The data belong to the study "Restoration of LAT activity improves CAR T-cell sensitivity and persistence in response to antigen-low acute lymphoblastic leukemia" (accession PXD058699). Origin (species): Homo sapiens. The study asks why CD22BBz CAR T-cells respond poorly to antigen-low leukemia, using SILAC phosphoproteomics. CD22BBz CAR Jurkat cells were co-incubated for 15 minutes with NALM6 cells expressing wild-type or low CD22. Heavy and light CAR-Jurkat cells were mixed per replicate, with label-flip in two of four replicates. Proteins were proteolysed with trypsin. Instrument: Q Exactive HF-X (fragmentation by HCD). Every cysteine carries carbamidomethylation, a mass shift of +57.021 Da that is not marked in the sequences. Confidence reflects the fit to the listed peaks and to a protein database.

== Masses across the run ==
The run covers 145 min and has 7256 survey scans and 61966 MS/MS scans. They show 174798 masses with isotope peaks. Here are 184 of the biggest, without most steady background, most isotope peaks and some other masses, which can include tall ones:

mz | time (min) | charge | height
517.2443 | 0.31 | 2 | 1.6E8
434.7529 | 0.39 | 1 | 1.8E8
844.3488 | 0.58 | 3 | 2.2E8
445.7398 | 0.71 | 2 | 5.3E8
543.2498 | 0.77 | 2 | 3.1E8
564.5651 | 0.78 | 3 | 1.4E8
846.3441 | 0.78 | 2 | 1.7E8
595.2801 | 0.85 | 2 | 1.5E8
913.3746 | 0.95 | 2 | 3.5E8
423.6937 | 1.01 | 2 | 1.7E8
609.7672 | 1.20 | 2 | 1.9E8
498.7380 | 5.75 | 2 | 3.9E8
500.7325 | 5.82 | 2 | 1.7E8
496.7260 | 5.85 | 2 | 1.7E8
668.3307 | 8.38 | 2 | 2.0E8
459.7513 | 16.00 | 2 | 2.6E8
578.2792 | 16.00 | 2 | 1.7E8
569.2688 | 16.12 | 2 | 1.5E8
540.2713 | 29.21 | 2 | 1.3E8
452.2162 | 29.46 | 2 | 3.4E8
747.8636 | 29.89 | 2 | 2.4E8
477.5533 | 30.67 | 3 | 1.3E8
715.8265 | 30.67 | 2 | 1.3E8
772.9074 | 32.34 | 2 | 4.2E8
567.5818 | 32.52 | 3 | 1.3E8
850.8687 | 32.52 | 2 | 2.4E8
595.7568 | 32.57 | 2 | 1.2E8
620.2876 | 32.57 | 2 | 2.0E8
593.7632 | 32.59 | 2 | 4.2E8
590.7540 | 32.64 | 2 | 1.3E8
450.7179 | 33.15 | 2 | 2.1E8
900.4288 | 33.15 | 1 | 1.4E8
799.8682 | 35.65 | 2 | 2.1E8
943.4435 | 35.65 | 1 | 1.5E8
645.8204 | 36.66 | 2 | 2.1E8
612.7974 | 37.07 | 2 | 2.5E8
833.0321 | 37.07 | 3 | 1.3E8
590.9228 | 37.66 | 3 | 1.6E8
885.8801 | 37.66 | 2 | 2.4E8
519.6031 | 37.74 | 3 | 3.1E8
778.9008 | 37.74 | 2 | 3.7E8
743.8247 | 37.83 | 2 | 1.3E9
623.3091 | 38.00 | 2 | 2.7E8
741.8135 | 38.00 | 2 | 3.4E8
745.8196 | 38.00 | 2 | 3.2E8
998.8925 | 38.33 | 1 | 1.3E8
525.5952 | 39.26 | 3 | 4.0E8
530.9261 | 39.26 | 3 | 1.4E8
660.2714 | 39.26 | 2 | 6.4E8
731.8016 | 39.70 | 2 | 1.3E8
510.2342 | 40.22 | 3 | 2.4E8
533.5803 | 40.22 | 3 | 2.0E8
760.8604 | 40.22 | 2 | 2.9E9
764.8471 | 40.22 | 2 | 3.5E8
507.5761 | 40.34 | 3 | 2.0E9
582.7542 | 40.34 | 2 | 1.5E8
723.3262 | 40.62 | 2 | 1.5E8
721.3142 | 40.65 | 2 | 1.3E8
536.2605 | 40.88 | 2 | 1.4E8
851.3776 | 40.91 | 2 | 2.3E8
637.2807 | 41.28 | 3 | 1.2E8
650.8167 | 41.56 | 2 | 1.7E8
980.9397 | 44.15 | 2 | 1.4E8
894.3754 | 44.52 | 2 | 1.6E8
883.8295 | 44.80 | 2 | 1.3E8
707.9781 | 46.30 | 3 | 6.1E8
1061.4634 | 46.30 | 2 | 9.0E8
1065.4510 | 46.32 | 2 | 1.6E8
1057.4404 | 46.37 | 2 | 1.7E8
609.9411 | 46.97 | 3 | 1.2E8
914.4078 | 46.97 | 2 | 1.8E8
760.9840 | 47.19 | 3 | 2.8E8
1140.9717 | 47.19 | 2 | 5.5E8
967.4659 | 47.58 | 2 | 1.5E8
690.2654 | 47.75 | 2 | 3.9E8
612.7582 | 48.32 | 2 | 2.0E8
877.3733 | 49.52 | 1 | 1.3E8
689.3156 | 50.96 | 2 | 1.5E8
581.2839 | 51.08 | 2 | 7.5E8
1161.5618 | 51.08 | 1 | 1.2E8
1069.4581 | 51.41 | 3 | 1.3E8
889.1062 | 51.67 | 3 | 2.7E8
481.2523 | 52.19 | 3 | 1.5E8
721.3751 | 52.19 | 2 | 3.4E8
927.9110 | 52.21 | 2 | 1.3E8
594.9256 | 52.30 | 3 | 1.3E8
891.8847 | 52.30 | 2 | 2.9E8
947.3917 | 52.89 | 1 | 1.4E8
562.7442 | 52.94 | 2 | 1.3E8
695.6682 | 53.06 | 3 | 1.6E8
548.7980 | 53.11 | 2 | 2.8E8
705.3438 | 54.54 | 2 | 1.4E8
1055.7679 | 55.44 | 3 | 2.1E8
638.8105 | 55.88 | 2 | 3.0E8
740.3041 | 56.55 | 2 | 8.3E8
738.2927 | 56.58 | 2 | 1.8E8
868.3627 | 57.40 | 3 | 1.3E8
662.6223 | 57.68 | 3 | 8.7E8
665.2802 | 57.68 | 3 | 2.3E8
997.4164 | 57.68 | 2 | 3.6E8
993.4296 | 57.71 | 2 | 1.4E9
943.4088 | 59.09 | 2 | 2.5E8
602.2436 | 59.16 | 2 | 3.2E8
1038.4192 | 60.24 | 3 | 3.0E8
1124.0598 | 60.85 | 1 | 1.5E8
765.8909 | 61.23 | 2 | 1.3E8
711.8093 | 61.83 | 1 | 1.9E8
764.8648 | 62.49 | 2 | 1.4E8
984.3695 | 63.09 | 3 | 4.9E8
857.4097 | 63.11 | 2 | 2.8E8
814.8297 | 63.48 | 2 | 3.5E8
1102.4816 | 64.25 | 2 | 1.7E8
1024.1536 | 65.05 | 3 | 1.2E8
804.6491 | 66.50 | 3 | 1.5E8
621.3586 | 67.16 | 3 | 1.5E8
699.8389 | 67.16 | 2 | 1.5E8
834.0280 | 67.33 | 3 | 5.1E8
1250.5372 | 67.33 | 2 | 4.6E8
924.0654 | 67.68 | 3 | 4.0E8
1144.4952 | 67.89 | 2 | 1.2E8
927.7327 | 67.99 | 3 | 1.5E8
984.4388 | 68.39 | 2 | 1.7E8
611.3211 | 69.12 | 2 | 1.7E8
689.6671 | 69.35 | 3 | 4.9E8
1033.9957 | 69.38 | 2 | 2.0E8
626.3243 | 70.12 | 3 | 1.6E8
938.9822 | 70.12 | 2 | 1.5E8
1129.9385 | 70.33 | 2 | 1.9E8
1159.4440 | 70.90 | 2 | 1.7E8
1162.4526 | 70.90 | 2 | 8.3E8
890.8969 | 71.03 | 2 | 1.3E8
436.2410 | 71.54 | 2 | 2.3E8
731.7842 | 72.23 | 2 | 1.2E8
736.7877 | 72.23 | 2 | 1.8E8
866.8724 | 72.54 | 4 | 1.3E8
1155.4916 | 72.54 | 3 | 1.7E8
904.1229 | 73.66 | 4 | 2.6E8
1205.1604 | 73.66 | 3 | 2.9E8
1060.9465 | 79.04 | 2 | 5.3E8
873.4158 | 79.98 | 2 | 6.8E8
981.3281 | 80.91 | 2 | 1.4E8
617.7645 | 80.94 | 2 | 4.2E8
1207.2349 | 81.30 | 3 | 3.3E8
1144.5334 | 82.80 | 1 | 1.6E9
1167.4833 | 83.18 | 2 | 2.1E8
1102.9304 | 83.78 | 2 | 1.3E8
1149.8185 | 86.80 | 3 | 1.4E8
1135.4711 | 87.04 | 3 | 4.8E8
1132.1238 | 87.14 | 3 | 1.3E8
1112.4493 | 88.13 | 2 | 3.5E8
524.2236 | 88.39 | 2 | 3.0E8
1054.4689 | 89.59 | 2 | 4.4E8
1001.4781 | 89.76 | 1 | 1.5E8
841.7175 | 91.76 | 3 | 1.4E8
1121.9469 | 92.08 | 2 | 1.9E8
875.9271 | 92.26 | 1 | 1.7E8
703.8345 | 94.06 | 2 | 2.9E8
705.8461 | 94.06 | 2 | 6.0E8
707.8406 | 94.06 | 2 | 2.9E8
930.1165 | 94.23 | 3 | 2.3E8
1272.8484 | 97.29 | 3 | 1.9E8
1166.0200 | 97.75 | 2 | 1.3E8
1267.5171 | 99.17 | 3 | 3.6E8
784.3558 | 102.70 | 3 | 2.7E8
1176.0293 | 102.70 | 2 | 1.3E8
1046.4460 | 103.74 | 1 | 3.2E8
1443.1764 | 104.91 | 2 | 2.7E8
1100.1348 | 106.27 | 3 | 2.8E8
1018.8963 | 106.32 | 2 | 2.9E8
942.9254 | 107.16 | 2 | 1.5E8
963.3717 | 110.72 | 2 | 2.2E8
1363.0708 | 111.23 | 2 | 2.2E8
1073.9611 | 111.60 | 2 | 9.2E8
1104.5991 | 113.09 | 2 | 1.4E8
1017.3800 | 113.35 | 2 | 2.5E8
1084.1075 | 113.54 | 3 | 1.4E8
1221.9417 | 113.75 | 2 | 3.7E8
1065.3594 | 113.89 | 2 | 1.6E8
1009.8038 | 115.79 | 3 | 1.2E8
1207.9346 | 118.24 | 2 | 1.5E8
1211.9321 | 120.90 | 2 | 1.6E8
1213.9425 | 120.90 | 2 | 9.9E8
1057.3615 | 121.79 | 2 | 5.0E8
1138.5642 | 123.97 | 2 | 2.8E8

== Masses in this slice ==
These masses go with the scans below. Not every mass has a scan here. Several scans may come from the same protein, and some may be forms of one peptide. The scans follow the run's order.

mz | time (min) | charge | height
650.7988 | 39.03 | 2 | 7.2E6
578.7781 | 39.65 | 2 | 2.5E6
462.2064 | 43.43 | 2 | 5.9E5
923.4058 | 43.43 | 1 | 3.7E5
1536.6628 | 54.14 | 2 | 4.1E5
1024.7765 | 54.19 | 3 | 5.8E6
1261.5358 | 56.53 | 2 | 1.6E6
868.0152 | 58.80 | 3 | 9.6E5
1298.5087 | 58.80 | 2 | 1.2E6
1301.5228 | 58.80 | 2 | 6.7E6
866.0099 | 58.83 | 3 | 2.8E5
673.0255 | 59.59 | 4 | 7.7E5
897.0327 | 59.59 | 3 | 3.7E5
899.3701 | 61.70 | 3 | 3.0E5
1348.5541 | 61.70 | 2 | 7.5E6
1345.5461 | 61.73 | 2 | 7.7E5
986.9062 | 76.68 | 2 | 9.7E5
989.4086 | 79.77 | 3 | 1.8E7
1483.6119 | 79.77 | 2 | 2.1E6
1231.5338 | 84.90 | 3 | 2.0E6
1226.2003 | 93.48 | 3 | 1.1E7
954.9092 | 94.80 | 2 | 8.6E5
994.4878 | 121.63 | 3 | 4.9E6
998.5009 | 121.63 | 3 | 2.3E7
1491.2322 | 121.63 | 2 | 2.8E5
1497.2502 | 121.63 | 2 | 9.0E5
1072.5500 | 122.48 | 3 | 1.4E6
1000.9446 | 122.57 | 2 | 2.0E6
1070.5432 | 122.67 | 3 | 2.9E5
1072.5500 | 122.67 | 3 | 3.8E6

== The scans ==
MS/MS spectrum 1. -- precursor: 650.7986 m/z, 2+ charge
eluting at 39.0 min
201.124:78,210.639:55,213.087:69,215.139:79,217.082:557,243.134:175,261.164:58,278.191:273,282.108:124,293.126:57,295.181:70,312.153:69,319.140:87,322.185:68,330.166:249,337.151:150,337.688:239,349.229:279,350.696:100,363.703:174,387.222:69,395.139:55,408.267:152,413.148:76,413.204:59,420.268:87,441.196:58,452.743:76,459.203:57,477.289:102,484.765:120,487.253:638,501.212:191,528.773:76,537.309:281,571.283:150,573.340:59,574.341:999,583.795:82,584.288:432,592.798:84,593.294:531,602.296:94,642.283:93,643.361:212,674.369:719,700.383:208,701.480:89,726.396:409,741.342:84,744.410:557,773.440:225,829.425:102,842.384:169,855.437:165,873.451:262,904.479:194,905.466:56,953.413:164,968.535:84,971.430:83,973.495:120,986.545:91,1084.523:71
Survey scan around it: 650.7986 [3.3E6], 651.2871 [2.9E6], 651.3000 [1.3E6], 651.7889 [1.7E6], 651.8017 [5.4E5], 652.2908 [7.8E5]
Possible peptides:
* TDLETS(+79.97)PGAAPR(+6.02) | confident
Fragment matches: 217.082 b2, 261.164 y2-NH3, 278.191 y2, 312.153 b3-H2O, 322.185 y7-H3PO4++, 330.166 b3, 349.229 y3, 420.268 y4, 441.196 b4-H2O, 459.203 b4, 477.289 y5, 574.341 y6, 642.283 parent-NH3++, 643.361 y7-H3PO4, 741.342 y7, 744.410 y8-H3PO4, 842.384 y8, 873.451 y9-H3PO4, 953.413 y9-H2O, 971.430 y9, 986.545 y10-H3PO4, 1084.523 y10

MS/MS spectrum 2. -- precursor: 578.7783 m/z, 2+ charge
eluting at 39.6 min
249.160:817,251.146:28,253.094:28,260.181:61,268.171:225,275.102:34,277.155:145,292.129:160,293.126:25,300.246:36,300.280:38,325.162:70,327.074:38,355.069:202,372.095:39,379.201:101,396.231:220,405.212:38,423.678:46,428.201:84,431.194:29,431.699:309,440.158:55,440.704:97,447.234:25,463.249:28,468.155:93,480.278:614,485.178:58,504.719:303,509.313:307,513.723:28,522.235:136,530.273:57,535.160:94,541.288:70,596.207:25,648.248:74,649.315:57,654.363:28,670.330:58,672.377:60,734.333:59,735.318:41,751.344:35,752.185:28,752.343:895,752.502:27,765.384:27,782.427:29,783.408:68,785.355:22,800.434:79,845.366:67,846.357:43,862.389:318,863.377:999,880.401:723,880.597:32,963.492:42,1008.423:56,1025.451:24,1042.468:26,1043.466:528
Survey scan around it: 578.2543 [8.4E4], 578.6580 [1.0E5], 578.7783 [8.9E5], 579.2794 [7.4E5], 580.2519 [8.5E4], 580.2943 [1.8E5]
Possible peptides:
* IYQY(+79.97)IQSR(+6.02) | confident
Fragment matches: 249.160 a2, 251.146 y2-NH3, 268.171 y2, 277.155 b2, 292.129 YQ internal, 372.095 QY(+79.97) internal, 379.201 y3-NH3, 396.231 y3, 405.212 b3, 431.699 y6-H2O++, 440.704 y6++, 485.178 QY(+79.97)I internal, 509.313 y4, 513.723 y7-NH3++, 522.235 y7++, 535.160 YQY(+79.97) internal, 648.248 b4, 734.333 y5-H2O, 735.318 y5-NH3, 752.343 y5, 862.389 y6-H2O, 863.377 y6-NH3, 880.401 y6, 1025.451 y7-H2O, 1043.466 y7

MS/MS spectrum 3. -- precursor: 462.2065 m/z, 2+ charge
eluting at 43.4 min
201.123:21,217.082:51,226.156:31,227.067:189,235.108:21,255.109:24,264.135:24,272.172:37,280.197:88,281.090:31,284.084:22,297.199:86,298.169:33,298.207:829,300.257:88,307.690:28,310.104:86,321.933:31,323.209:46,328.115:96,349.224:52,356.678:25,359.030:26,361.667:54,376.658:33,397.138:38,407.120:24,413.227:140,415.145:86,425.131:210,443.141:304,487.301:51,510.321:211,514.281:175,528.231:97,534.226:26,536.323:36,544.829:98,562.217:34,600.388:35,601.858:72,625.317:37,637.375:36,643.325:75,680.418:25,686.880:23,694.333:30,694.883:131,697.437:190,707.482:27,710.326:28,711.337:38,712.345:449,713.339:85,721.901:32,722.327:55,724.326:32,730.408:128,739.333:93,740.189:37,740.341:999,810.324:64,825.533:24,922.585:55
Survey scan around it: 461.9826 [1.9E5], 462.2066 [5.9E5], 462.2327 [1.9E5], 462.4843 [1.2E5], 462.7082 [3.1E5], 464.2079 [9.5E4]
Possible peptides:
* LS(+79.97)ETDFK(+4.03) | confident
Fragment matches: 280.197 y2-H2O, 281.090 b2, 298.207 y2, 356.678 y6-H3PO4++, 514.281 y4, 528.231 b5-H3PO4, 625.317 y5-H2O, 643.325 y5, 712.345 y6-H3PO4, 810.324 y6

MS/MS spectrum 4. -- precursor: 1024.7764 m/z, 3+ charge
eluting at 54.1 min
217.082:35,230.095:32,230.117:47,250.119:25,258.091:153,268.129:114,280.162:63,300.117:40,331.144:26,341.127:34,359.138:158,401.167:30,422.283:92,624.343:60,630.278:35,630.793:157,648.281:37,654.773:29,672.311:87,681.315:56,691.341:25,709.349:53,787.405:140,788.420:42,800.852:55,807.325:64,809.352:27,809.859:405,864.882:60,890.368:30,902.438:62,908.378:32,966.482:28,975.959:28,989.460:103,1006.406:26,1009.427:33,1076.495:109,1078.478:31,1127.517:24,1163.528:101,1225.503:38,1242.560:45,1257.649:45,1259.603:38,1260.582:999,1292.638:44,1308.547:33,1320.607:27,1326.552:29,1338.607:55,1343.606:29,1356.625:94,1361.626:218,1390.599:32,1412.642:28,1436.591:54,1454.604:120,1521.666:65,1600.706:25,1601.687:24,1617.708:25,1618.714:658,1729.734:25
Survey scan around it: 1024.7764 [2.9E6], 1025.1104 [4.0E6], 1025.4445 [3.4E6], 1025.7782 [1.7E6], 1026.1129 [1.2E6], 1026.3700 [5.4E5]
Possible peptides:
* M(+15.99)K(+4.03)S(+79.97)SSSVTTSETQPCTPSSSDYSDLQR(+6.02) | unlikely
* M(+15.99)K(+4.03)SS(+79.97)SSVTTSETQPCTPSSSDYSDLQR(+6.02) | unlikely
* M(+15.99)K(+4.03)SSS(+79.97)SVTTSETQPCTPSSSDYSDLQR(+6.02) | unlikely
* M(+15.99)K(+4.03)SSSS(+79.97)VTTSETQPCTPSSSDYSDLQR(+6.02) | unlikely
Fragment matches (top candidate): 217.082 SE internal, 230.095 PC-CO internal, 258.091 PC internal, 280.162 b2, 341.127 PCT-H2O internal, 359.138 PCT internal, 422.283 y3, 624.343 y5, 630.793 y11++, 654.773 b12-H2O++, 672.311 y12-H2O++, 681.315 y12++, 709.349 b7-H3PO4, 787.405 y6, 800.852 y14-H2O++, 807.325 b7, 809.859 y14++, 864.882 y15-H2O++, 890.368 b8-H2O, 902.438 y7, 908.378 b8, 989.460 y8, 1009.427 b9, 1076.495 y9, 1127.517 b11-H3PO4, 1163.528 y10, 1225.503 b11, 1242.560 y11-H2O, 1260.582 y11, 1308.547 b12-H2O, 1326.552 b12, 1343.606 y12-H2O, 1356.625 b13-H3PO4, 1361.626 y12, 1390.599 b13-CH4SO, 1436.591 b13-H2O, 1454.604 b13, 1521.666 y13, 1600.706 y14-H2O, 1601.687 y14-NH3, 1618.714 y14, 1729.734 y15-NH3

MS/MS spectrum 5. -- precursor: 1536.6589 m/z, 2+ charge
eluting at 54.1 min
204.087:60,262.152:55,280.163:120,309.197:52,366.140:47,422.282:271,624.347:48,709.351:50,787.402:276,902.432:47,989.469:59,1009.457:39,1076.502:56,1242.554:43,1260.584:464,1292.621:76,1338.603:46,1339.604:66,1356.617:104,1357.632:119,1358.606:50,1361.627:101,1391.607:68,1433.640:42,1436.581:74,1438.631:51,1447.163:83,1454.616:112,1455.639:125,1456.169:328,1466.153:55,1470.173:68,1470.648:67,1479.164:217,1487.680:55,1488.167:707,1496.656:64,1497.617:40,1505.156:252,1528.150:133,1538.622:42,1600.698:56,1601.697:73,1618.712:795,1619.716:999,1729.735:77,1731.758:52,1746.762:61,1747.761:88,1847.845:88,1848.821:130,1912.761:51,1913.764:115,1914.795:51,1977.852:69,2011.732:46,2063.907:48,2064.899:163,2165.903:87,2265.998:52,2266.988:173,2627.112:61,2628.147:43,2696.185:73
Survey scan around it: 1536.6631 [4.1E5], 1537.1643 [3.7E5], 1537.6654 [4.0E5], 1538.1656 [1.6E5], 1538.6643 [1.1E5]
Possible peptides:
* M(+15.99)K(+4.03)S(+79.97)SSSVTTSETQPCTPSSSDYSDLQR(+6.02) | unlikely
* M(+15.99)K(+4.03)SSS(+79.97)SVTTSETQPCTPSSSDYSDLQR(+6.02) | unlikely
* M(+15.99)K(+4.03)SS(+79.97)SSVTTSETQPCTPSSSDYSDLQR(+6.02) | unlikely
* M(+15.99)K(+4.03)SSSS(+79.97)VTTSETQPCTPSSSDYSDLQR(+6.02) | unlikely
Fragment matches (top candidate): 262.152 b2-H2O, 280.163 b2, 309.197 y2, 422.282 y3, 624.347 y5, 709.351 b7-H3PO4, 787.402 y6, 902.432 y7, 989.469 y8, 1076.502 y9, 1242.554 y11-H2O, 1260.584 y11, 1356.617 b13-H3PO4, 1357.632 b13-H3PO4 isotope, 1361.627 y12, 1436.581 b13-H2O, 1454.616 b13, 1487.680 parent-H3PO4++, 1528.150 parent-NH3++, 1600.698 y14-H2O, 1601.697 y14-NH3, 1618.712 y14, 1619.716 y14 isotope, 1729.735 y15-NH3, 1746.762 y15, 1747.761 y15 isotope, 1847.845 y16, 2063.907 y18, 2265.998 y20

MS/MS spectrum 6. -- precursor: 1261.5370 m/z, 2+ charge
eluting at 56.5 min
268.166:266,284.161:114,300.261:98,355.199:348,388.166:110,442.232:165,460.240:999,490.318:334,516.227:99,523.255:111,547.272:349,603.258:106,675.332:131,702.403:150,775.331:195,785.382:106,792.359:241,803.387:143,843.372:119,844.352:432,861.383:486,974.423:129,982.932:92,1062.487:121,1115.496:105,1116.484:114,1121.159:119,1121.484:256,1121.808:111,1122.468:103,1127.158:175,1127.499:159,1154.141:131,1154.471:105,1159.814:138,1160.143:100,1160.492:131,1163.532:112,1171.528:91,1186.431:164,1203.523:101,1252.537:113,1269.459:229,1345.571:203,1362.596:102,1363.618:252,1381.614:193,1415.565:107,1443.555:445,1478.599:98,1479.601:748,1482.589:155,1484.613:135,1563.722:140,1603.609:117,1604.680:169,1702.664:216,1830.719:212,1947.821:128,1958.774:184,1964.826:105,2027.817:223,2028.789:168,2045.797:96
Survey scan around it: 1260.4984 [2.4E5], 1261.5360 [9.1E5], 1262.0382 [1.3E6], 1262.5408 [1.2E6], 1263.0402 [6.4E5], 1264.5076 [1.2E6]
Possible peptides:
* QGADR(+6.02)EES(+79.97)PM(+15.99)TGVCVQQSPVASS | probable
Fragment matches: 268.166 PVA internal, 284.161 SPV internal, 355.199 SPVA internal, 388.166 CVQ internal, 442.232 y5-H2O, 460.240 y5, 516.227 CVQQ internal, 547.272 y6, 675.332 y7, 775.331 b7-NH3, 785.382 y8-H2O, 792.359 b7, 803.387 y8, 861.383 b8-H3PO4, 982.932 b18-H3PO4++, 1062.487 y10, 1160.492 y21-NH3++, 1252.537 parent-H2O++, 1362.596 b13-H3PO4, 1443.555 b13-NH3, 1563.722 y15, 1702.664 b15-NH3, 1830.719 b16-NH3, 1958.774 b17-NH3, 2045.797 b18-NH3

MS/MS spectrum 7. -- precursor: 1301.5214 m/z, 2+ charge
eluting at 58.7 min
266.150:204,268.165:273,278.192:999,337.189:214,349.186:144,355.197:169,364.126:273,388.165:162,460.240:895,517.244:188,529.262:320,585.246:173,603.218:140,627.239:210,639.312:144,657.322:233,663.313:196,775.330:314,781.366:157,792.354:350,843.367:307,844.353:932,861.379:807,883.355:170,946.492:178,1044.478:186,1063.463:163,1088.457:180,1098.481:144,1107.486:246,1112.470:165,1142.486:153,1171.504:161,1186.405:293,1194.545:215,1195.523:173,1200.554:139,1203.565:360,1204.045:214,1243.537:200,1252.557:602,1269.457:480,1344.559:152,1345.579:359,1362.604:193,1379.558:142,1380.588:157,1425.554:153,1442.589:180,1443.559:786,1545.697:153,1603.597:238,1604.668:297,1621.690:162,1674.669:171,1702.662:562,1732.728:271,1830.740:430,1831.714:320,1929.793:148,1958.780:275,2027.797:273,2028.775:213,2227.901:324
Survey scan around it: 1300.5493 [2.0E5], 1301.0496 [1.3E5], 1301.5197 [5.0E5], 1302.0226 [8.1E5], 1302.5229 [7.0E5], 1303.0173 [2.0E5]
Against scan 6, this peptide measures about 79.97 Da heavier. Shared peaks include that scan's b7 and y5. Moved by the same mass: scan 6's y6 to 627.239, y8 to 883.355.
Possible peptides:
* QGADR(+6.02)EES(+79.97)PM(+15.99)TGVCVQQS(+79.97)PVASS | probable
Fragment matches: 268.165 PVA internal, 355.197 PVAS internal, 364.126 S(+79.97)PV internal, 388.165 CVQ internal, 460.240 y5, 517.244 b5-NH3, 529.262 y6-H3PO4, 627.239 y6, 657.322 y7-H3PO4, 663.313 b6, 775.330 b7-NH3, 792.354 b7, 861.379 b8-H3PO4, 883.355 y8, 1044.478 y10-H3PO4, 1362.604 b13-H3PO4, 1443.559 b13-NH3, 1545.697 y15-H3PO4, 1603.597 b14-NH3, 1621.690 b15-H3PO4, 1702.662 b15-NH3, 1958.780 b17-NH3

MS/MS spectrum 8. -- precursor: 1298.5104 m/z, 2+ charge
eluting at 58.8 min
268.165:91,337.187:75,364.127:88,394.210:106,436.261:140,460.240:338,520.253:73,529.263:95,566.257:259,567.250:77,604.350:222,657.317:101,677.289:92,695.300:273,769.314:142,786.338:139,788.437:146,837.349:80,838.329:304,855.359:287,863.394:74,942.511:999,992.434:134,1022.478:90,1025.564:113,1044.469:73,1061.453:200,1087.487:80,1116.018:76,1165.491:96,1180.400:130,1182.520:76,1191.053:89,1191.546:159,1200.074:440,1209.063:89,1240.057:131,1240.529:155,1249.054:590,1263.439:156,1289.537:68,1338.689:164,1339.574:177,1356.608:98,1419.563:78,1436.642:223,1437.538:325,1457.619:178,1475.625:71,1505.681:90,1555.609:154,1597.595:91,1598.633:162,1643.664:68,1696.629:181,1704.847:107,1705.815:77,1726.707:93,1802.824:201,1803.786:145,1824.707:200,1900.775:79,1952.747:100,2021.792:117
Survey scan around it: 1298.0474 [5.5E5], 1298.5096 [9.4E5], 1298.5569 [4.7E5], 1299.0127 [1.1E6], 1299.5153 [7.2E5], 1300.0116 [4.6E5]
Possible peptides:
* QGADREES(+79.97)PM(+15.99)TGVCVQQS(+79.97)PVASS | probable
Fragment matches: 268.165 PVA internal, 364.127 S(+79.97)PV internal, 460.240 y5, 529.263 y6-H3PO4, 657.317 y7-H3PO4, 769.314 b7-NH3, 786.338 b7, 855.359 b8-H3PO4, 1044.469 y10-H3PO4, 1180.400 b10-NH3, 1356.608 b13-H3PO4, 1437.538 b13-NH3, 1597.595 b14-NH3, 1643.664 y15, 1696.629 b15-NH3, 1824.707 b16-NH3, 1952.747 b17-NH3

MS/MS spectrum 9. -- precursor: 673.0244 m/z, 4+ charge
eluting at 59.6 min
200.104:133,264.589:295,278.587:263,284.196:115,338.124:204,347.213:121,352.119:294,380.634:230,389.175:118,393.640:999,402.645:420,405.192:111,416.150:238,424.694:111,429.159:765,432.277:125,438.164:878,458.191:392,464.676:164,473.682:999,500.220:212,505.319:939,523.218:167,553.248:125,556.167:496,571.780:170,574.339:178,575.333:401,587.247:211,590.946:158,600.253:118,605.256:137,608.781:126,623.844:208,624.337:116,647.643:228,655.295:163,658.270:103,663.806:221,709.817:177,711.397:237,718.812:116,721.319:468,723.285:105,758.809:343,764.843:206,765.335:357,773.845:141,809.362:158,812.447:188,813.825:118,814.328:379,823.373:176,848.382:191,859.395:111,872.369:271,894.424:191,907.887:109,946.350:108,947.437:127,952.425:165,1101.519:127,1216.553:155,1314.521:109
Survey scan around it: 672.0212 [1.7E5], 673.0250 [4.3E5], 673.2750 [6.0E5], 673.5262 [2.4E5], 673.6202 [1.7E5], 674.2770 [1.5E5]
Possible peptides:
* HS(+79.97)GGHFTAAVQAMDCETHS(+79.97)PQVR(+6.02) | confident
Fragment matches: 200.104 QA internal, 278.587 b5++, 352.119 b6++, 389.175 b8-H3PO4++, 393.640 b7-H2O++, 402.645 b7++, 405.192 y6++, 424.694 b9-H3PO4++, 429.159 b8-H2O++, 438.164 b8++, 458.191 b5-H3PO4, 464.676 b9-H2O++, 473.682 b9++, 505.319 y4, 523.218 b10++, 556.167 b5, 574.339 y5-H3PO4, 587.247 b11++, 600.253 y9++, 605.256 b6-H3PO4, 608.781 y10-H3PO4++, 655.295 y5-NH3, 709.817 y12-H3PO4++, 711.397 y6-H3PO4, 723.285 y11++, 758.809 y12++, 773.845 y13-H3PO4++, 812.447 y7-H3PO4, 813.825 y13-H2O++, 814.328 y13-NH3++, 823.373 y14-H3PO4++, 848.382 b9-H3PO4, 872.369 y14++, 894.424 y16-H3PO4++, 907.887 y15++, 946.350 b9, 1101.519 y9-H3PO4, 1216.553 y10-H3PO4, 1314.521 y10

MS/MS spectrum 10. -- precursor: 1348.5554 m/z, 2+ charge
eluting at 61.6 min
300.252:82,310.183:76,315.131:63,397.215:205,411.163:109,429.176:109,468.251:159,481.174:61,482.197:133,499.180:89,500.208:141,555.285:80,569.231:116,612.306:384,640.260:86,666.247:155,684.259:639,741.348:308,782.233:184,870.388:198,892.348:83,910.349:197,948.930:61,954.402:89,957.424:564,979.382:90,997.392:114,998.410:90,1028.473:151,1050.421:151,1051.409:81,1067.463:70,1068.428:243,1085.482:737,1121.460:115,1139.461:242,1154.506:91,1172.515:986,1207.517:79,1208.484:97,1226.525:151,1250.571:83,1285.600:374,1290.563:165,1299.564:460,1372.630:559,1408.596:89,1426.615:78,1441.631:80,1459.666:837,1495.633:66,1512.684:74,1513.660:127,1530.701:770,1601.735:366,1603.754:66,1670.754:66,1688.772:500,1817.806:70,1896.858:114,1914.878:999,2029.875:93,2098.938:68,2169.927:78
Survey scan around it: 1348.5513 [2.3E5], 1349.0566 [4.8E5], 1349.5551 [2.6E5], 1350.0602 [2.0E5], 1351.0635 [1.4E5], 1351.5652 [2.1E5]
Possible peptides:
* GGAGGEAS(+79.97)DPESAASSLSGASEEGSASER(+6.02) | confident
Fragment matches: 310.183 y2, 315.131 AGGE internal, 397.215 y3, 411.163 b6-H2O, 429.176 b6, 468.251 y4, 482.197 b7-H2O, 500.208 b7, 555.285 y5, 569.231 b8-H3PO4, 612.306 y6, 684.259 b9-H3PO4, 741.348 y7, 782.233 b9, 870.388 y8, 910.349 b11-H3PO4, 948.930 y20-H2O++, 957.424 y9, 997.392 b12-H3PO4, 1067.463 y11-H2O, 1068.428 b13-H3PO4, 1085.482 y11, 1139.461 b14-H3PO4, 1154.506 y12-H2O, 1172.515 y12, 1285.600 y13, 1299.564 parent-H3PO4++, 1372.630 y14, 1426.615 b17-H3PO4, 1459.666 y15, 1512.684 y16-H2O, 1513.660 b18-H3PO4, 1530.701 y16, 1601.735 y17, 1670.754 y18-H2O, 1688.772 y18, 1817.806 y19, 1896.858 y20-H2O, 1914.878 y20, 2029.875 y21

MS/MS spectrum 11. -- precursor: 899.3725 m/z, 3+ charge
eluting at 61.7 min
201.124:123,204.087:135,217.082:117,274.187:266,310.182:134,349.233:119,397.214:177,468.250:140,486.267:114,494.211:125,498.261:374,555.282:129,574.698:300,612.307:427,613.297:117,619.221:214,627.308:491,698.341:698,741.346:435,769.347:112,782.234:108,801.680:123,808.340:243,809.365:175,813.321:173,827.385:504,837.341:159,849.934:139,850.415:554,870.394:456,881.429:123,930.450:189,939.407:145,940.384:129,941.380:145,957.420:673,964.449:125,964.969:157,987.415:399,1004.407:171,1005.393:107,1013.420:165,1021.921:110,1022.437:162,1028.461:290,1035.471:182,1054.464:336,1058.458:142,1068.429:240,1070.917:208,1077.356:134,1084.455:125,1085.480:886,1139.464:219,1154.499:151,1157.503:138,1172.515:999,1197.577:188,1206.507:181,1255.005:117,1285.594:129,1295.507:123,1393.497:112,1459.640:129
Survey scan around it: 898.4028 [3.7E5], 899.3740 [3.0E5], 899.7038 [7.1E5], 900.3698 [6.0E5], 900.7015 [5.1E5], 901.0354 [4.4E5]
The same neutral mass as scan 10, at another charge and at about the same time. Shared peaks include that scan's y5, y6, y7, y8, y9, y11, y12 and y13.
Possible peptides:
* GGAGGEAS(+79.97)DPESAASSLSGASEEGSASER(+6.02) | confident
Fragment matches: 201.124 SL internal, 217.082 ES internal, 310.182 y2, 397.214 y3, 468.250 y4, 555.282 y5, 612.307 y6, 741.346 y7, 782.234 b9, 870.394 y8, 939.407 y9-H2O, 940.384 y9-NH3, 941.380 y9-NH3 isotope, 957.420 y9, 1028.461 y10, 1068.429 b13-H3PO4, 1077.356 b12-H2O, 1085.480 y11, 1139.464 b14-H3PO4, 1154.499 y12-H2O, 1172.515 y12, 1285.594 y13, 1393.497 b16-H2O

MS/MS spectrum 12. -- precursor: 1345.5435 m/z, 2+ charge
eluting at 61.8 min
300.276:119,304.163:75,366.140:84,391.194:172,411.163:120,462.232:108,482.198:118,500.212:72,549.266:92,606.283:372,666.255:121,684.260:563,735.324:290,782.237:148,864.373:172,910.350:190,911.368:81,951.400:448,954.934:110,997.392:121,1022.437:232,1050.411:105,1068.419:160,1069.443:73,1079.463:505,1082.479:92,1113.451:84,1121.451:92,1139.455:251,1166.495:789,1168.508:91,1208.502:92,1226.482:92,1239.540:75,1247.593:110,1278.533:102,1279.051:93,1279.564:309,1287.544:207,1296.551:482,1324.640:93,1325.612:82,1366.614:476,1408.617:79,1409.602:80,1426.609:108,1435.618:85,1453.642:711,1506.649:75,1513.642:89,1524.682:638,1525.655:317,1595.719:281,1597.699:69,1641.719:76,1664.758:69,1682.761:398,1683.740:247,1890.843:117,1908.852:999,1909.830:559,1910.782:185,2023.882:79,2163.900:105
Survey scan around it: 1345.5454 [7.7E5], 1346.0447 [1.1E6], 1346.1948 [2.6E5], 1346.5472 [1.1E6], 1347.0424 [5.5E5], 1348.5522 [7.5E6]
Relative to scan 11, the neutral mass is about 6.02 Da lighter. The peaks in common include scan 11's b9. Moved by the same mass: that scan's y2 to 304.163, y3 to 391.194, y4 to 462.232, y5 to 549.266, y6 to 606.283.
Possible peptides:
* GGAGGEAS(+79.97)DPESAASSLSGASEEGSASER | confident
Fragment matches: 304.163 y2, 391.194 y3, 411.163 b6-H2O, 462.232 y4, 482.198 b7-H2O, 500.212 b7, 549.266 y5, 606.283 y6, 684.260 b9-H3PO4, 735.324 y7, 782.237 b9, 864.373 y8, 910.350 b11-H3PO4, 951.400 y9, 954.934 y20++, 997.392 b12-H3PO4, 1022.437 y10, 1068.419 b13-H3PO4, 1079.463 y11, 1082.479 y23-H3PO4++, 1139.455 b14-H3PO4, 1166.495 y12, 1239.540 y27-H3PO4++, 1296.551 parent-H3PO4++, 1366.614 y14, 1426.609 b17-H3PO4, 1453.642 y15, 1513.642 b18-H3PO4, 1524.682 y16, 1595.719 y17, 1682.761 y18, 1890.843 y20-H2O, 1908.852 y20, 2023.882 y21

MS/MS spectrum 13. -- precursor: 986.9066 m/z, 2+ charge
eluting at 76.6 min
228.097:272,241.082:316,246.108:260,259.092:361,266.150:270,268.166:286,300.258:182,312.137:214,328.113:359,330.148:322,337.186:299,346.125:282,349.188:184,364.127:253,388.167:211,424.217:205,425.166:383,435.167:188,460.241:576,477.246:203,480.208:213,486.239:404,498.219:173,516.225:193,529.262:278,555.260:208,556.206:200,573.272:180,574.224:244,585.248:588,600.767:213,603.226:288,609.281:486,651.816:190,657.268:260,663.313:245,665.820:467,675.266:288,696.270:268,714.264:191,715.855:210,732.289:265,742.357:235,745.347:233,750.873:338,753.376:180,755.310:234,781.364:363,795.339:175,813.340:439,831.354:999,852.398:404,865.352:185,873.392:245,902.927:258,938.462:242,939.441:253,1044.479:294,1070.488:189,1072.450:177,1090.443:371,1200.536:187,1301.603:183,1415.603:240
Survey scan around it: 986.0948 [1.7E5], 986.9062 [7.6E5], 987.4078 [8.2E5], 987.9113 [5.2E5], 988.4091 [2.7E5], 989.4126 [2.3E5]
Possible peptides:
* EESPMTGVCVQQS(+79.97)PVASS | confident
Fragment matches: 241.082 b2-H2O, 246.108 y3-H2O, 259.092 b2, 268.166 PVA internal, 312.137 PMT-H2O internal, 328.113 b3-H2O, 330.148 PMT internal, 346.125 b3, 364.127 S(+79.97)PV internal, 388.167 CVQ internal, 425.166 b4-H2O, 435.167 S(+79.97)PVA internal, 460.241 y5, 486.239 PMTGV internal, 516.225 CVQQ internal, 529.262 y6-H3PO4, 556.206 b5-H2O, 574.224 b5, 675.266 b6, 732.289 b7, 755.310 y7, 813.340 b8-H2O, 831.354 b8, 865.352 y8-H2O, 1044.479 y10-H3PO4, 1072.450 b10-H2O, 1090.443 b10, 1301.603 y13-H3PO4, 1415.603 b13-H3PO4

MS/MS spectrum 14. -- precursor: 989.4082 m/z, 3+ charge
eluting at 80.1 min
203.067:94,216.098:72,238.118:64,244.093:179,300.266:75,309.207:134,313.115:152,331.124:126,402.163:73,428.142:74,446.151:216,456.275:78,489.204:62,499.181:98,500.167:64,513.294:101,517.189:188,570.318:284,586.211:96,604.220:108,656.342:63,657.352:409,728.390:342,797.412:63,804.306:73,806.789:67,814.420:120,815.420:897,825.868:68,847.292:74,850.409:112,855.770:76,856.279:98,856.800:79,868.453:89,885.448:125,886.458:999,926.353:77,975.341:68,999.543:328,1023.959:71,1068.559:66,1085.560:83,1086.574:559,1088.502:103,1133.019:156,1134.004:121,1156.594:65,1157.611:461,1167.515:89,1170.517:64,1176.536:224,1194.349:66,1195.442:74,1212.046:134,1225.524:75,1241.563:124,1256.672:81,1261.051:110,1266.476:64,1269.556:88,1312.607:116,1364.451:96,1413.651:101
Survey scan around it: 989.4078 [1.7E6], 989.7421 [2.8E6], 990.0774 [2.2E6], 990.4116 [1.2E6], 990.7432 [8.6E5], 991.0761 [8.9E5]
Possible peptides:
* DSQDASAEQS(+79.97)DHDDEVASLASASGGFGTK(+4.03) | confident
Fragment matches: 203.067 b2, 216.098 SQ internal, 244.093 QD internal, 309.207 y3, 313.115 b3-H2O, 331.124 b3, 402.163 SQDA internal, 428.142 b4-H2O, 446.151 b4, 456.275 y4, 499.181 b5-H2O, 500.167 b5-NH3, 513.294 y5, 517.189 b5, 570.318 y6, 586.211 b6-H2O, 604.220 b6, 657.352 y7, 728.390 y8, 797.412 y9-H2O, 804.306 b8, 806.789 b15-H3PO4++, 815.420 y9, 855.770 b15++, 856.279 b15++ isotope, 868.453 y10-H2O, 886.458 y10, 975.341 b18-H2O++, 999.543 y11, 1068.559 y12-H2O, 1086.574 y12, 1133.019 y23-H3PO4++, 1157.611 y13, 1176.536 y24-H3PO4++, 1212.046 y25-H3PO4++, 1225.524 y24++, 1256.672 y14, 1261.051 y25++, 1269.556 y26-H3PO4++

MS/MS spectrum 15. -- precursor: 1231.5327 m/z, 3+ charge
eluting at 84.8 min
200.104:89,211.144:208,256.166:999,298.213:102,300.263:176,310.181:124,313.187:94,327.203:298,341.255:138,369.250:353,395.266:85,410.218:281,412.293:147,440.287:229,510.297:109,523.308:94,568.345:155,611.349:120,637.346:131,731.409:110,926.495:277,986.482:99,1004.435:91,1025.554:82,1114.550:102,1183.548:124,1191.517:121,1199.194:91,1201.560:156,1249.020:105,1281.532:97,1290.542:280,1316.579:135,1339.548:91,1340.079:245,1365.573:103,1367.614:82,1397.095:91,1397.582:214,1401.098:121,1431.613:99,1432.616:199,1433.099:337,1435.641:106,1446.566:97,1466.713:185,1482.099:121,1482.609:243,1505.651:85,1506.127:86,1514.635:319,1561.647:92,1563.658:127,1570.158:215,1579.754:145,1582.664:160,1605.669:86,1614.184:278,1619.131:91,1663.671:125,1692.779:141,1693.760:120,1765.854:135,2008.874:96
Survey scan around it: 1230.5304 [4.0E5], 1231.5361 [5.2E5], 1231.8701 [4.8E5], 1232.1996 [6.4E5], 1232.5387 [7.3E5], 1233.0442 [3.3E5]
Possible peptides:
* AALLAQYADVT(+79.97)DEEDEADEK(+4.03)DDSGATTM(+15.99)NIGSDK(+4.03) | confident
Fragment matches: 256.166 b3, 298.213 ALL internal, 313.187 LAQ internal, 341.255 a4, 369.250 b4, 410.218 y4, 412.293 a5, 440.287 b5, 523.308 y5, 568.345 b6, 637.346 y6, 731.409 b7, 986.482 y9, 1004.435 y19++, 1114.550 y11, 1183.548 y12-H2O, 1201.560 y12, 1281.532 b23-NH3++, 1316.579 y13, 1339.548 y25-H3PO4++, 1367.614 y14-CH4SO, 1397.095 y26-H3PO4++, 1431.613 y14, 1432.616 y27-H3PO4++, 1692.779 y16

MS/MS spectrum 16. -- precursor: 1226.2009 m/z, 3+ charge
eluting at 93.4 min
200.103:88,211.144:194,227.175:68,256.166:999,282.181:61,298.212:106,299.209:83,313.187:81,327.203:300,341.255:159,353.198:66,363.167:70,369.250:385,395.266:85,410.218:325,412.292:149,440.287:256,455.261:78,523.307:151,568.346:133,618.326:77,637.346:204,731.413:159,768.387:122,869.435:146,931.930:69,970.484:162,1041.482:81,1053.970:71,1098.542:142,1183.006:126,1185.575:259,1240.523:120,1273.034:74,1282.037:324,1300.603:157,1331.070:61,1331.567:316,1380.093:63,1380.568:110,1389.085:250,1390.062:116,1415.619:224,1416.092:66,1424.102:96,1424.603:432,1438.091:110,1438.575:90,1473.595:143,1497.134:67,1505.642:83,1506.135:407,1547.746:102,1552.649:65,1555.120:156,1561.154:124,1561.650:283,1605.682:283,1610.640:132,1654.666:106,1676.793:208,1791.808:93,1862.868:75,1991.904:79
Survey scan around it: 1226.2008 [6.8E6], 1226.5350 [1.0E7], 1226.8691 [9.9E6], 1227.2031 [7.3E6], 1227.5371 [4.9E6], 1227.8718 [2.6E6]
Relative to scan 15, the neutral mass is about 16.00 Da lighter. Recurring here: that scan's b3, b4, b5, b6, b7, y4, y5 and y6. Moved by the same mass: scan 15's y9 to 970.484, y11 to 1098.542, y12 to 1185.575, y13 to 1300.603, y14 to 1415.619.
Possible peptides:
* AALLAQYADVT(+79.97)DEEDEADEK(+4.03)DDSGATTMNIGSDK(+4.03) | confident
Fragment matches: 200.103 AQ internal, 227.175 LL internal, 256.166 b3, 298.212 ALL internal, 313.187 LAQ internal, 341.255 a4, 353.198 y3, 363.167 AQY internal, 369.250 b4, 410.218 y4, 412.292 a5, 440.287 b5, 523.307 y5, 568.346 b6, 637.346 y6, 731.413 b7, 768.387 y7, 869.435 y8, 931.930 y18++, 970.484 y9, 1053.970 y20++, 1098.542 y11, 1183.006 y22++, 1185.575 y12, 1240.523 y23++, 1282.037 y24-H3PO4++, 1300.603 y13, 1331.567 y25-H3PO4++, 1380.568 y25++, 1389.085 y26-H3PO4++, 1415.619 y14, 1424.603 b13-NH3, 1438.091 y26++, 1473.595 y27++, 1506.135 y28-H3PO4++, 1547.746 y15, 1552.649 b14-H2O, 1555.120 y28++, 1605.682 y30-H3PO4++, 1610.640 y29-NH3++, 1654.666 y30++, 1676.793 y16, 1791.808 y17, 1862.868 y18, 1991.904 y19

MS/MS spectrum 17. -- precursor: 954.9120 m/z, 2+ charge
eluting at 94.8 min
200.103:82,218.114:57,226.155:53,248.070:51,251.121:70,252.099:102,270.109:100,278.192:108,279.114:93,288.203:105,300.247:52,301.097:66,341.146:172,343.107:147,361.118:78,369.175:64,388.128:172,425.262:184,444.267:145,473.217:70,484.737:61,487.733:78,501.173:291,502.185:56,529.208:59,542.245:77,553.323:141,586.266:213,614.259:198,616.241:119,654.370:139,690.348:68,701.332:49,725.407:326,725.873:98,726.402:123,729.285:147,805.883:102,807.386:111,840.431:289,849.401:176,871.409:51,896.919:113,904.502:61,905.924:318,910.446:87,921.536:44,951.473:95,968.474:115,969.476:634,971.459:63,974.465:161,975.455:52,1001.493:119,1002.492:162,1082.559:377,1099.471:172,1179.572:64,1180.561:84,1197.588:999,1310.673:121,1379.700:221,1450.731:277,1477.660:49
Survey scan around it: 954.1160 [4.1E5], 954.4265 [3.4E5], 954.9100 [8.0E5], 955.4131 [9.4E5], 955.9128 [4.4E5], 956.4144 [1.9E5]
Possible peptides:
* (+42.01)-ASCAS(+79.97)IDIEDATQHLR | confident
Fragment matches: 248.070 SC internal, 288.203 y2, 343.107 b3-H2O, 361.118 b3, 425.262 y3, 501.173 b5-H3PO4, 553.323 y4, 614.259 b6-H3PO4, 654.370 y5, 690.348 y12-H3PO4++, 725.407 y6, 725.873 y13-H3PO4++, 729.285 b7-H3PO4, 805.883 y14-H3PO4++, 840.431 y7, 849.401 y15-H3PO4++, 905.924 parent-H3PO4++, 951.473 y8-H2O, 969.476 y8, 1082.559 y9, 1179.572 y10-H2O, 1180.561 y10-NH3, 1197.588 y10, 1310.673 y11, 1379.700 y12-H3PO4, 1450.731 y13-H3PO4, 1477.660 y12

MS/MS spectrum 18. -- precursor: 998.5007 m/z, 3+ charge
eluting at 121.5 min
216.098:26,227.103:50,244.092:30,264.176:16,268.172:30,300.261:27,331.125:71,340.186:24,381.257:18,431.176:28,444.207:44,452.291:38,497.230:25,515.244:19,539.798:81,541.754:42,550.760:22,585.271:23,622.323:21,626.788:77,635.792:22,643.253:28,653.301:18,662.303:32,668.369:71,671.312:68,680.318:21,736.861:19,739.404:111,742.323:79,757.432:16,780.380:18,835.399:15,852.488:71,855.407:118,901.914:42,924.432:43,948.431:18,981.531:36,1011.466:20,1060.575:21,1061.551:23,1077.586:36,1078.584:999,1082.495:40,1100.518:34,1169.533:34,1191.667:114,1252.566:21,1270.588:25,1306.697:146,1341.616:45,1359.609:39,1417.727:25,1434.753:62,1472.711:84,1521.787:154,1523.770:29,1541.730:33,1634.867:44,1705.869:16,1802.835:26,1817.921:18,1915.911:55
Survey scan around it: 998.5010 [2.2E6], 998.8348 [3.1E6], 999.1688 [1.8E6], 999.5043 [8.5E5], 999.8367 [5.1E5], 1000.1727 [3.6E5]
Possible peptides:
* TR(+6.02)S(+79.97)PDVISSASTALSQDIPEIASEALSR(+6.02) | confident
Fragment matches: 216.098 SQ internal, 227.103 PE internal, 244.092 QD internal, 264.176 b2, 268.172 y2, 331.125 SQD internal, 340.186 IPE internal, 381.257 y3, 431.176 b3, 444.207 LSQD internal, 452.291 y4, 515.244 b9++, 539.798 y10++, 541.754 b10-H2O++, 550.760 b10++, 585.271 b11-H2O++, 635.792 b12-H2O++, 643.253 b5, 668.369 y6, 671.312 b13-H2O++, 680.318 b13++, 736.861 b14++, 739.404 y7, 742.323 b6, 757.432 b7-H3PO4, 780.380 b15++, 835.399 b16-H2O++, 852.488 y8, 855.407 b7, 901.914 b17++, 924.432 b8-H2O, 981.531 y9, 1011.466 b9-H2O, 1060.575 y10-H2O, 1061.551 y10-NH3, 1078.584 y10, 1082.495 b10-H2O, 1100.518 b10, 1169.533 b11-H2O, 1191.667 y11, 1270.588 b12-H2O, 1306.697 y12, 1341.616 b13-H2O, 1359.609 b13, 1417.727 y13-NH3, 1434.753 y13, 1472.711 b14, 1521.787 y14, 1541.730 b15-H2O, 1634.867 y15, 1802.835 b17, 1817.921 b18-H3PO4, 1915.911 b18

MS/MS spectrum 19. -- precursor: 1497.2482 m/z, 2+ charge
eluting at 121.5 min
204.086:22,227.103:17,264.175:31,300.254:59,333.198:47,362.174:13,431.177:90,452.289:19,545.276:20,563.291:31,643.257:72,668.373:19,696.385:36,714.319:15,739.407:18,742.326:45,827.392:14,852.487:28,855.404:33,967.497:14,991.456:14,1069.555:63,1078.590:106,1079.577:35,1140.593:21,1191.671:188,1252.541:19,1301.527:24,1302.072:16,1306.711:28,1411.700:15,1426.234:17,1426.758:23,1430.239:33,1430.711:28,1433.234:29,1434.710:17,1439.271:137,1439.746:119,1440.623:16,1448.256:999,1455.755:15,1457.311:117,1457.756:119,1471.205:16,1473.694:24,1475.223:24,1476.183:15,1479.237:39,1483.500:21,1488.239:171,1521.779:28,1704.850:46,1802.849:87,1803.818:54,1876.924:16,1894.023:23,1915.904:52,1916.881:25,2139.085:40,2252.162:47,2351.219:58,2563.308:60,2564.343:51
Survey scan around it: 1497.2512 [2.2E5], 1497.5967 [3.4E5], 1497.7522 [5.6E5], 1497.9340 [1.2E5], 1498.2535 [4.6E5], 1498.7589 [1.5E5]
The same neutral mass as scan 18, at another charge and at about the same time. The peaks in common include that scan's y4, y6, y7, y8, y10, y11, y12 and y14.
Possible peptides:
* TR(+6.02)S(+79.97)PDVISSASTALSQDIPEIASEALSR(+6.02) | confident
Fragment matches: 227.103 PE internal, 264.175 b2, 333.198 b3-H3PO4, 431.177 b3, 452.289 y4, 545.276 b5-H3PO4, 643.257 b5, 668.373 y6, 739.407 y7, 742.326 b6, 852.487 y8, 855.404 b7, 1078.590 y10, 1191.671 y11, 1306.711 y12, 1448.256 parent-H3PO4++, 1488.239 parent-H2O++, 1521.779 y14, 1704.850 b17-H3PO4, 1802.849 b17, 1876.924 y18-NH3, 1894.023 y18, 1915.904 b18, 2139.085 y21, 2252.162 y22, 2351.219 y23, 2563.308 y25

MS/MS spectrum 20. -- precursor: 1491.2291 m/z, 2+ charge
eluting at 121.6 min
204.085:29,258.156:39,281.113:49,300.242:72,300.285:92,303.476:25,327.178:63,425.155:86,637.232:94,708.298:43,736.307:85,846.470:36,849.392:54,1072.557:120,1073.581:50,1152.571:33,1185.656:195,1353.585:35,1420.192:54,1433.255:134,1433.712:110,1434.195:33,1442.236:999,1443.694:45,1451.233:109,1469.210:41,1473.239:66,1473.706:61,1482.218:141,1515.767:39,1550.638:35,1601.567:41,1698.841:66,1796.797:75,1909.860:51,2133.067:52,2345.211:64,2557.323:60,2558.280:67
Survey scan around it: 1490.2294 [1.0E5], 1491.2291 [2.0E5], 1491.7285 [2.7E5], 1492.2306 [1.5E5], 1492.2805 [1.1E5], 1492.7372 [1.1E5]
Possible peptides:
* TRS(+79.97)PDVISSASTALSQDIPEIASEALSR | probable
Fragment matches: 258.156 b2, 327.178 b3-H3PO4, 425.155 b3, 637.232 b5, 736.307 b6, 846.470 y8, 849.392 b7, 1072.557 y10, 1185.656 y11, 1353.585 b13, 1442.236 parent-H3PO4++, 1482.218 parent-H2O++, 1515.767 y14, 1698.841 b17-H3PO4, 1796.797 b17, 1909.860 b18, 2133.067 y21, 2345.211 y23, 2557.323 y25

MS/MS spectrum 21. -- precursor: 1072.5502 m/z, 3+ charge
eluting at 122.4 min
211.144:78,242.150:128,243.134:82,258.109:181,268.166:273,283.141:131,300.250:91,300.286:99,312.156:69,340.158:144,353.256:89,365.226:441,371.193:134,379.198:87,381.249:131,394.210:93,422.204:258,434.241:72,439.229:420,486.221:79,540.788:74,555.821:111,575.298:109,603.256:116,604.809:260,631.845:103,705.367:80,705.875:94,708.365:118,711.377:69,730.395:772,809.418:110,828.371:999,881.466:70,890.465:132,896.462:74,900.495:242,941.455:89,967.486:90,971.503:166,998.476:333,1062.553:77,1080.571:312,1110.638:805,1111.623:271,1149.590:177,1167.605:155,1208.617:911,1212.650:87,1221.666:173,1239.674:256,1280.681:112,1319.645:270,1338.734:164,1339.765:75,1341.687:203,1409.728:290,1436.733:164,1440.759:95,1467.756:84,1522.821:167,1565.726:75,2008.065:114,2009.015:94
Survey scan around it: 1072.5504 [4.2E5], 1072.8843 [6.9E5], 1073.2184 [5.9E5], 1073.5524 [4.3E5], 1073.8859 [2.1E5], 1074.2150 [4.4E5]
Possible peptides:
* GPGQVPTATSALSLELQEVEPLGLPQAS(+79.97)PSR(+6.02) | confident
Fragment matches: 211.144 PL internal, 242.150 LQ internal, 243.134 LE internal, 258.109 QE internal, 268.166 y2, 283.141 PGQ internal, 340.158 b4, 365.226 y3, 371.193 ELQ internal, 381.249 PLGL internal, 422.204 b5-NH3, 434.241 y4-H3PO4, 439.229 b5, 486.221 QEVE internal, 555.821 y11-H3PO4++, 603.256 y5, 604.809 y11++, 708.365 b8, 730.395 y7-H3PO4, 809.418 b9, 828.371 y7, 896.462 b10, 900.495 y9-H3PO4, 941.455 y8, 967.486 b11, 998.476 y9, 1062.553 b12-H2O, 1080.571 b12, 1110.638 y11-H3PO4, 1111.623 y21-H3PO4++, 1149.590 b13-H2O, 1167.605 b13, 1208.617 y11, 1239.674 y12-H3PO4, 1280.681 b14, 1319.645 y12-H2O, 1338.734 y13-H3PO4, 1409.728 b15, 1436.733 y13, 1522.821 b16

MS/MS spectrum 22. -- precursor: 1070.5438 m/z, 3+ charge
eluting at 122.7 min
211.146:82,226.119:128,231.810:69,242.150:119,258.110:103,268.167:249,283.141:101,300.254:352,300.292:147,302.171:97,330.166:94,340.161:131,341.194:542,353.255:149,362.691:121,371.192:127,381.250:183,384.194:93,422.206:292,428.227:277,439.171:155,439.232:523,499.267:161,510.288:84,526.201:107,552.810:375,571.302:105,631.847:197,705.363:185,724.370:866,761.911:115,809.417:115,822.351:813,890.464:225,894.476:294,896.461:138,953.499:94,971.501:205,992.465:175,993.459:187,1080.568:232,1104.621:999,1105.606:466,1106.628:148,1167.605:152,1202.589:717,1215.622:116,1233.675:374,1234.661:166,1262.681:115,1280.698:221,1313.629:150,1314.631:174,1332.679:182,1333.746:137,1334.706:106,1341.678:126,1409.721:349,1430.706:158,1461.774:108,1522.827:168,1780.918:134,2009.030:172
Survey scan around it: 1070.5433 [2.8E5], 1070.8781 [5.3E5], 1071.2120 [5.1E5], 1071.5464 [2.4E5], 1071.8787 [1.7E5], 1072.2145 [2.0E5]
Compared with scan 21, the neutral mass is about 6.02 Da lighter. Shared peaks include that scan's b5, b9, b10, b12, b13, b14, b15 and b16. Shifted by that mass: that scan's y7 to 822.351, y9 to 992.465, y11 to 1202.589, y13 to 1430.706.
Possible peptides:
* GPGQVPTATSALSLELQEVEPLGLPQASPS(+79.97)R | confident
Fragment matches: 211.146 PL internal, 226.119 PQ internal, 242.150 LQ internal, 258.110 QE internal, 268.167 PLG internal, 283.141 PGQ internal, 330.166 SLE internal, 340.161 b4, 341.194 y3-H3PO4, 362.691 y7-H3PO4++, 371.192 ELQ internal, 381.250 PLGL internal, 422.206 b5-NH3, 428.227 y4-H3PO4, 439.171 y3, 439.232 b5, 499.267 y5-H3PO4, 526.201 y4, 552.810 y11-H3PO4++, 724.370 y7-H3PO4, 809.417 b9, 822.351 y7, 894.476 y9-H3PO4, 896.461 b10, 992.465 y9, 1080.568 b12, 1104.621 y11-H3PO4, 1167.605 b13, 1202.589 y11, 1233.675 y12-H3PO4, 1262.681 b14-H2O, 1280.698 b14, 1313.629 y12-H2O, 1314.631 y12-NH3, 1409.721 b15, 1430.706 y13, 1461.774 y14-H3PO4, 1522.827 b16

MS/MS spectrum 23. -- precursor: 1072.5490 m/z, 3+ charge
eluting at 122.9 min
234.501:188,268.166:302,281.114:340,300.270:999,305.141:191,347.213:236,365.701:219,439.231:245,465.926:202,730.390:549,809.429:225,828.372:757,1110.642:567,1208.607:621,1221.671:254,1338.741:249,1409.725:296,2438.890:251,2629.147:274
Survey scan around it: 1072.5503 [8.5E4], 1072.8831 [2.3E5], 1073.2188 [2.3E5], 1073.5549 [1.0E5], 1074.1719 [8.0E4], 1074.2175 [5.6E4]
Possible peptides:
* GPGQVPTATSALSLELQEVEPLGLPQASPS(+79.97)R(+6.02) | possible
* GPGQVPTATSALSLELQEVEPLGLPQAS(+79.97)PSR(+6.02) | unlikely
Fragment matches (top candidate): 268.166 PLG internal, 347.213 y3-H3PO4, 365.701 y7-H3PO4++, 439.231 b5, 730.390 y7-H3PO4, 809.429 b9, 828.372 y7, 1110.642 y11-H3PO4, 1208.607 y11, 1338.741 y13-H3PO4, 1409.725 b15

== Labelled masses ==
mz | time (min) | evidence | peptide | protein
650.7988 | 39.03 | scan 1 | TDLETS(+79.97)PGAAPR(+6.02) | CARMIL2
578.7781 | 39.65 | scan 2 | IYQY(+79.97)IQSR(+6.02) | DYRK1A (or a close relative)
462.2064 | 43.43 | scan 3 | LS(+79.97)ETDFK(+4.03) | WTAP
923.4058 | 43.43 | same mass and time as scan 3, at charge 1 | LS(+79.97)ETDFK(+4.03) | WTAP
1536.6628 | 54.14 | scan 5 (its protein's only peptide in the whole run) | M(+15.99)K(+4.03)S(+79.97)SSSVTTSETQPCTPSSSDYSDLQR(+6.02) (site uncertain) | VASP (rests on one peptide)
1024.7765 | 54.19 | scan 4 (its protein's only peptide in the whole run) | M(+15.99)K(+4.03)S(+79.97)SSSVTTSETQPCTPSSSDYSDLQR(+6.02) (site uncertain) | VASP (rests on one peptide)
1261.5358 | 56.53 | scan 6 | QGADR(+6.02)EES(+79.97)PM(+15.99)TGVCVQQSPVASS | DYRK1A
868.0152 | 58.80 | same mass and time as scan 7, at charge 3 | QGADR(+6.02)EES(+79.97)PM(+15.99)TGVCVQQS(+79.97)PVASS | DYRK1A
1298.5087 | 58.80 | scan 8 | QGADREES(+79.97)PM(+15.99)TGVCVQQS(+79.97)PVASS | DYRK1A
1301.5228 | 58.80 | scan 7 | QGADR(+6.02)EES(+79.97)PM(+15.99)TGVCVQQS(+79.97)PVASS | DYRK1A
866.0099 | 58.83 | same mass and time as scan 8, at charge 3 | QGADREES(+79.97)PM(+15.99)TGVCVQQS(+79.97)PVASS | DYRK1A
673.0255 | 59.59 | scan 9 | HS(+79.97)GGHFTAAVQAMDCETHS(+79.97)PQVR(+6.02) | DYRK1A
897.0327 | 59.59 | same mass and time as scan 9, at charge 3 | HS(+79.97)GGHFTAAVQAMDCETHS(+79.97)PQVR(+6.02) | DYRK1A
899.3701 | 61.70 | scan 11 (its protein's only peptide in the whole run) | GGAGGEAS(+79.97)DPESAASSLSGASEEGSASER(+6.02) | CCDC106 (rests on one peptide)
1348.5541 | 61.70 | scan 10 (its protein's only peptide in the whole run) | GGAGGEAS(+79.97)DPESAASSLSGASEEGSASER(+6.02) | CCDC106 (rests on one peptide)
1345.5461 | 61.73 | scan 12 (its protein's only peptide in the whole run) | GGAGGEAS(+79.97)DPESAASSLSGASEEGSASER | CCDC106 (rests on one peptide)
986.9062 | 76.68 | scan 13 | EESPMTGVCVQQS(+79.97)PVASS | DYRK1A
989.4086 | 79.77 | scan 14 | DSQDASAEQS(+79.97)DHDDEVASLASASGGFGTK(+4.03) | EDC4
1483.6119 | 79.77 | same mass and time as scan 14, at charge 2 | DSQDASAEQS(+79.97)DHDDEVASLASASGGFGTK(+4.03) | EDC4
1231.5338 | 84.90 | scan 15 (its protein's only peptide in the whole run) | AALLAQYADVT(+79.97)DEEDEADEK(+4.03)DDSGATTM(+15.99)NIGSDK(+4.03) | CCDC43 (rests on one peptide)
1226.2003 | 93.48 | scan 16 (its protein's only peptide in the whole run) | AALLAQYADVT(+79.97)DEEDEADEK(+4.03)DDSGATTMNIGSDK(+4.03) | CCDC43 (rests on one peptide)
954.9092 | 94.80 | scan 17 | (+42.01)-ASCAS(+79.97)IDIEDATQHLR | EDC4
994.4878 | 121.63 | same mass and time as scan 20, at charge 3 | TRS(+79.97)PDVISSASTALSQDIPEIASEALSR | EDC4
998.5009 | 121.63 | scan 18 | TR(+6.02)S(+79.97)PDVISSASTALSQDIPEIASEALSR(+6.02) | EDC4
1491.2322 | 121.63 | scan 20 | TRS(+79.97)PDVISSASTALSQDIPEIASEALSR | EDC4
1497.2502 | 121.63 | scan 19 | TR(+6.02)S(+79.97)PDVISSASTALSQDIPEIASEALSR(+6.02) | EDC4
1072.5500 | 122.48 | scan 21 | GPGQVPTATSALSLELQEVEPLGLPQAS(+79.97)PSR(+6.02) | EDC4
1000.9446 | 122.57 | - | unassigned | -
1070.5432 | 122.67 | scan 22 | GPGQVPTATSALSLELQEVEPLGLPQASPS(+79.97)R | EDC4
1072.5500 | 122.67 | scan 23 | GPGQVPTATSALSLELQEVEPLGLPQASPS(+79.97)R(+6.02) (only a guess) | EDC4, if the peptide is right

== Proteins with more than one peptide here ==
- Scans 2, 6, 7, 8, 9 and 13: 4 peptides of Dual specificity tyrosine-phosphorylation-regulated kinase 1A (DYRK1A, Q13627). These scans cover residues 318-325, 537-559 and 741-763 of its 763 residues. 1 of the peptides could also come from a close relative.
- Scans 14, 17, 18, 19, 20, 21 and 22: 4 peptides of Enhancer of mRNA-decapping protein 4 (EDC4, Q6P2E9). These scans cover residues 2-17, 696-754 and 870-898 of its 1401 residues. Scan 23 may belong here too.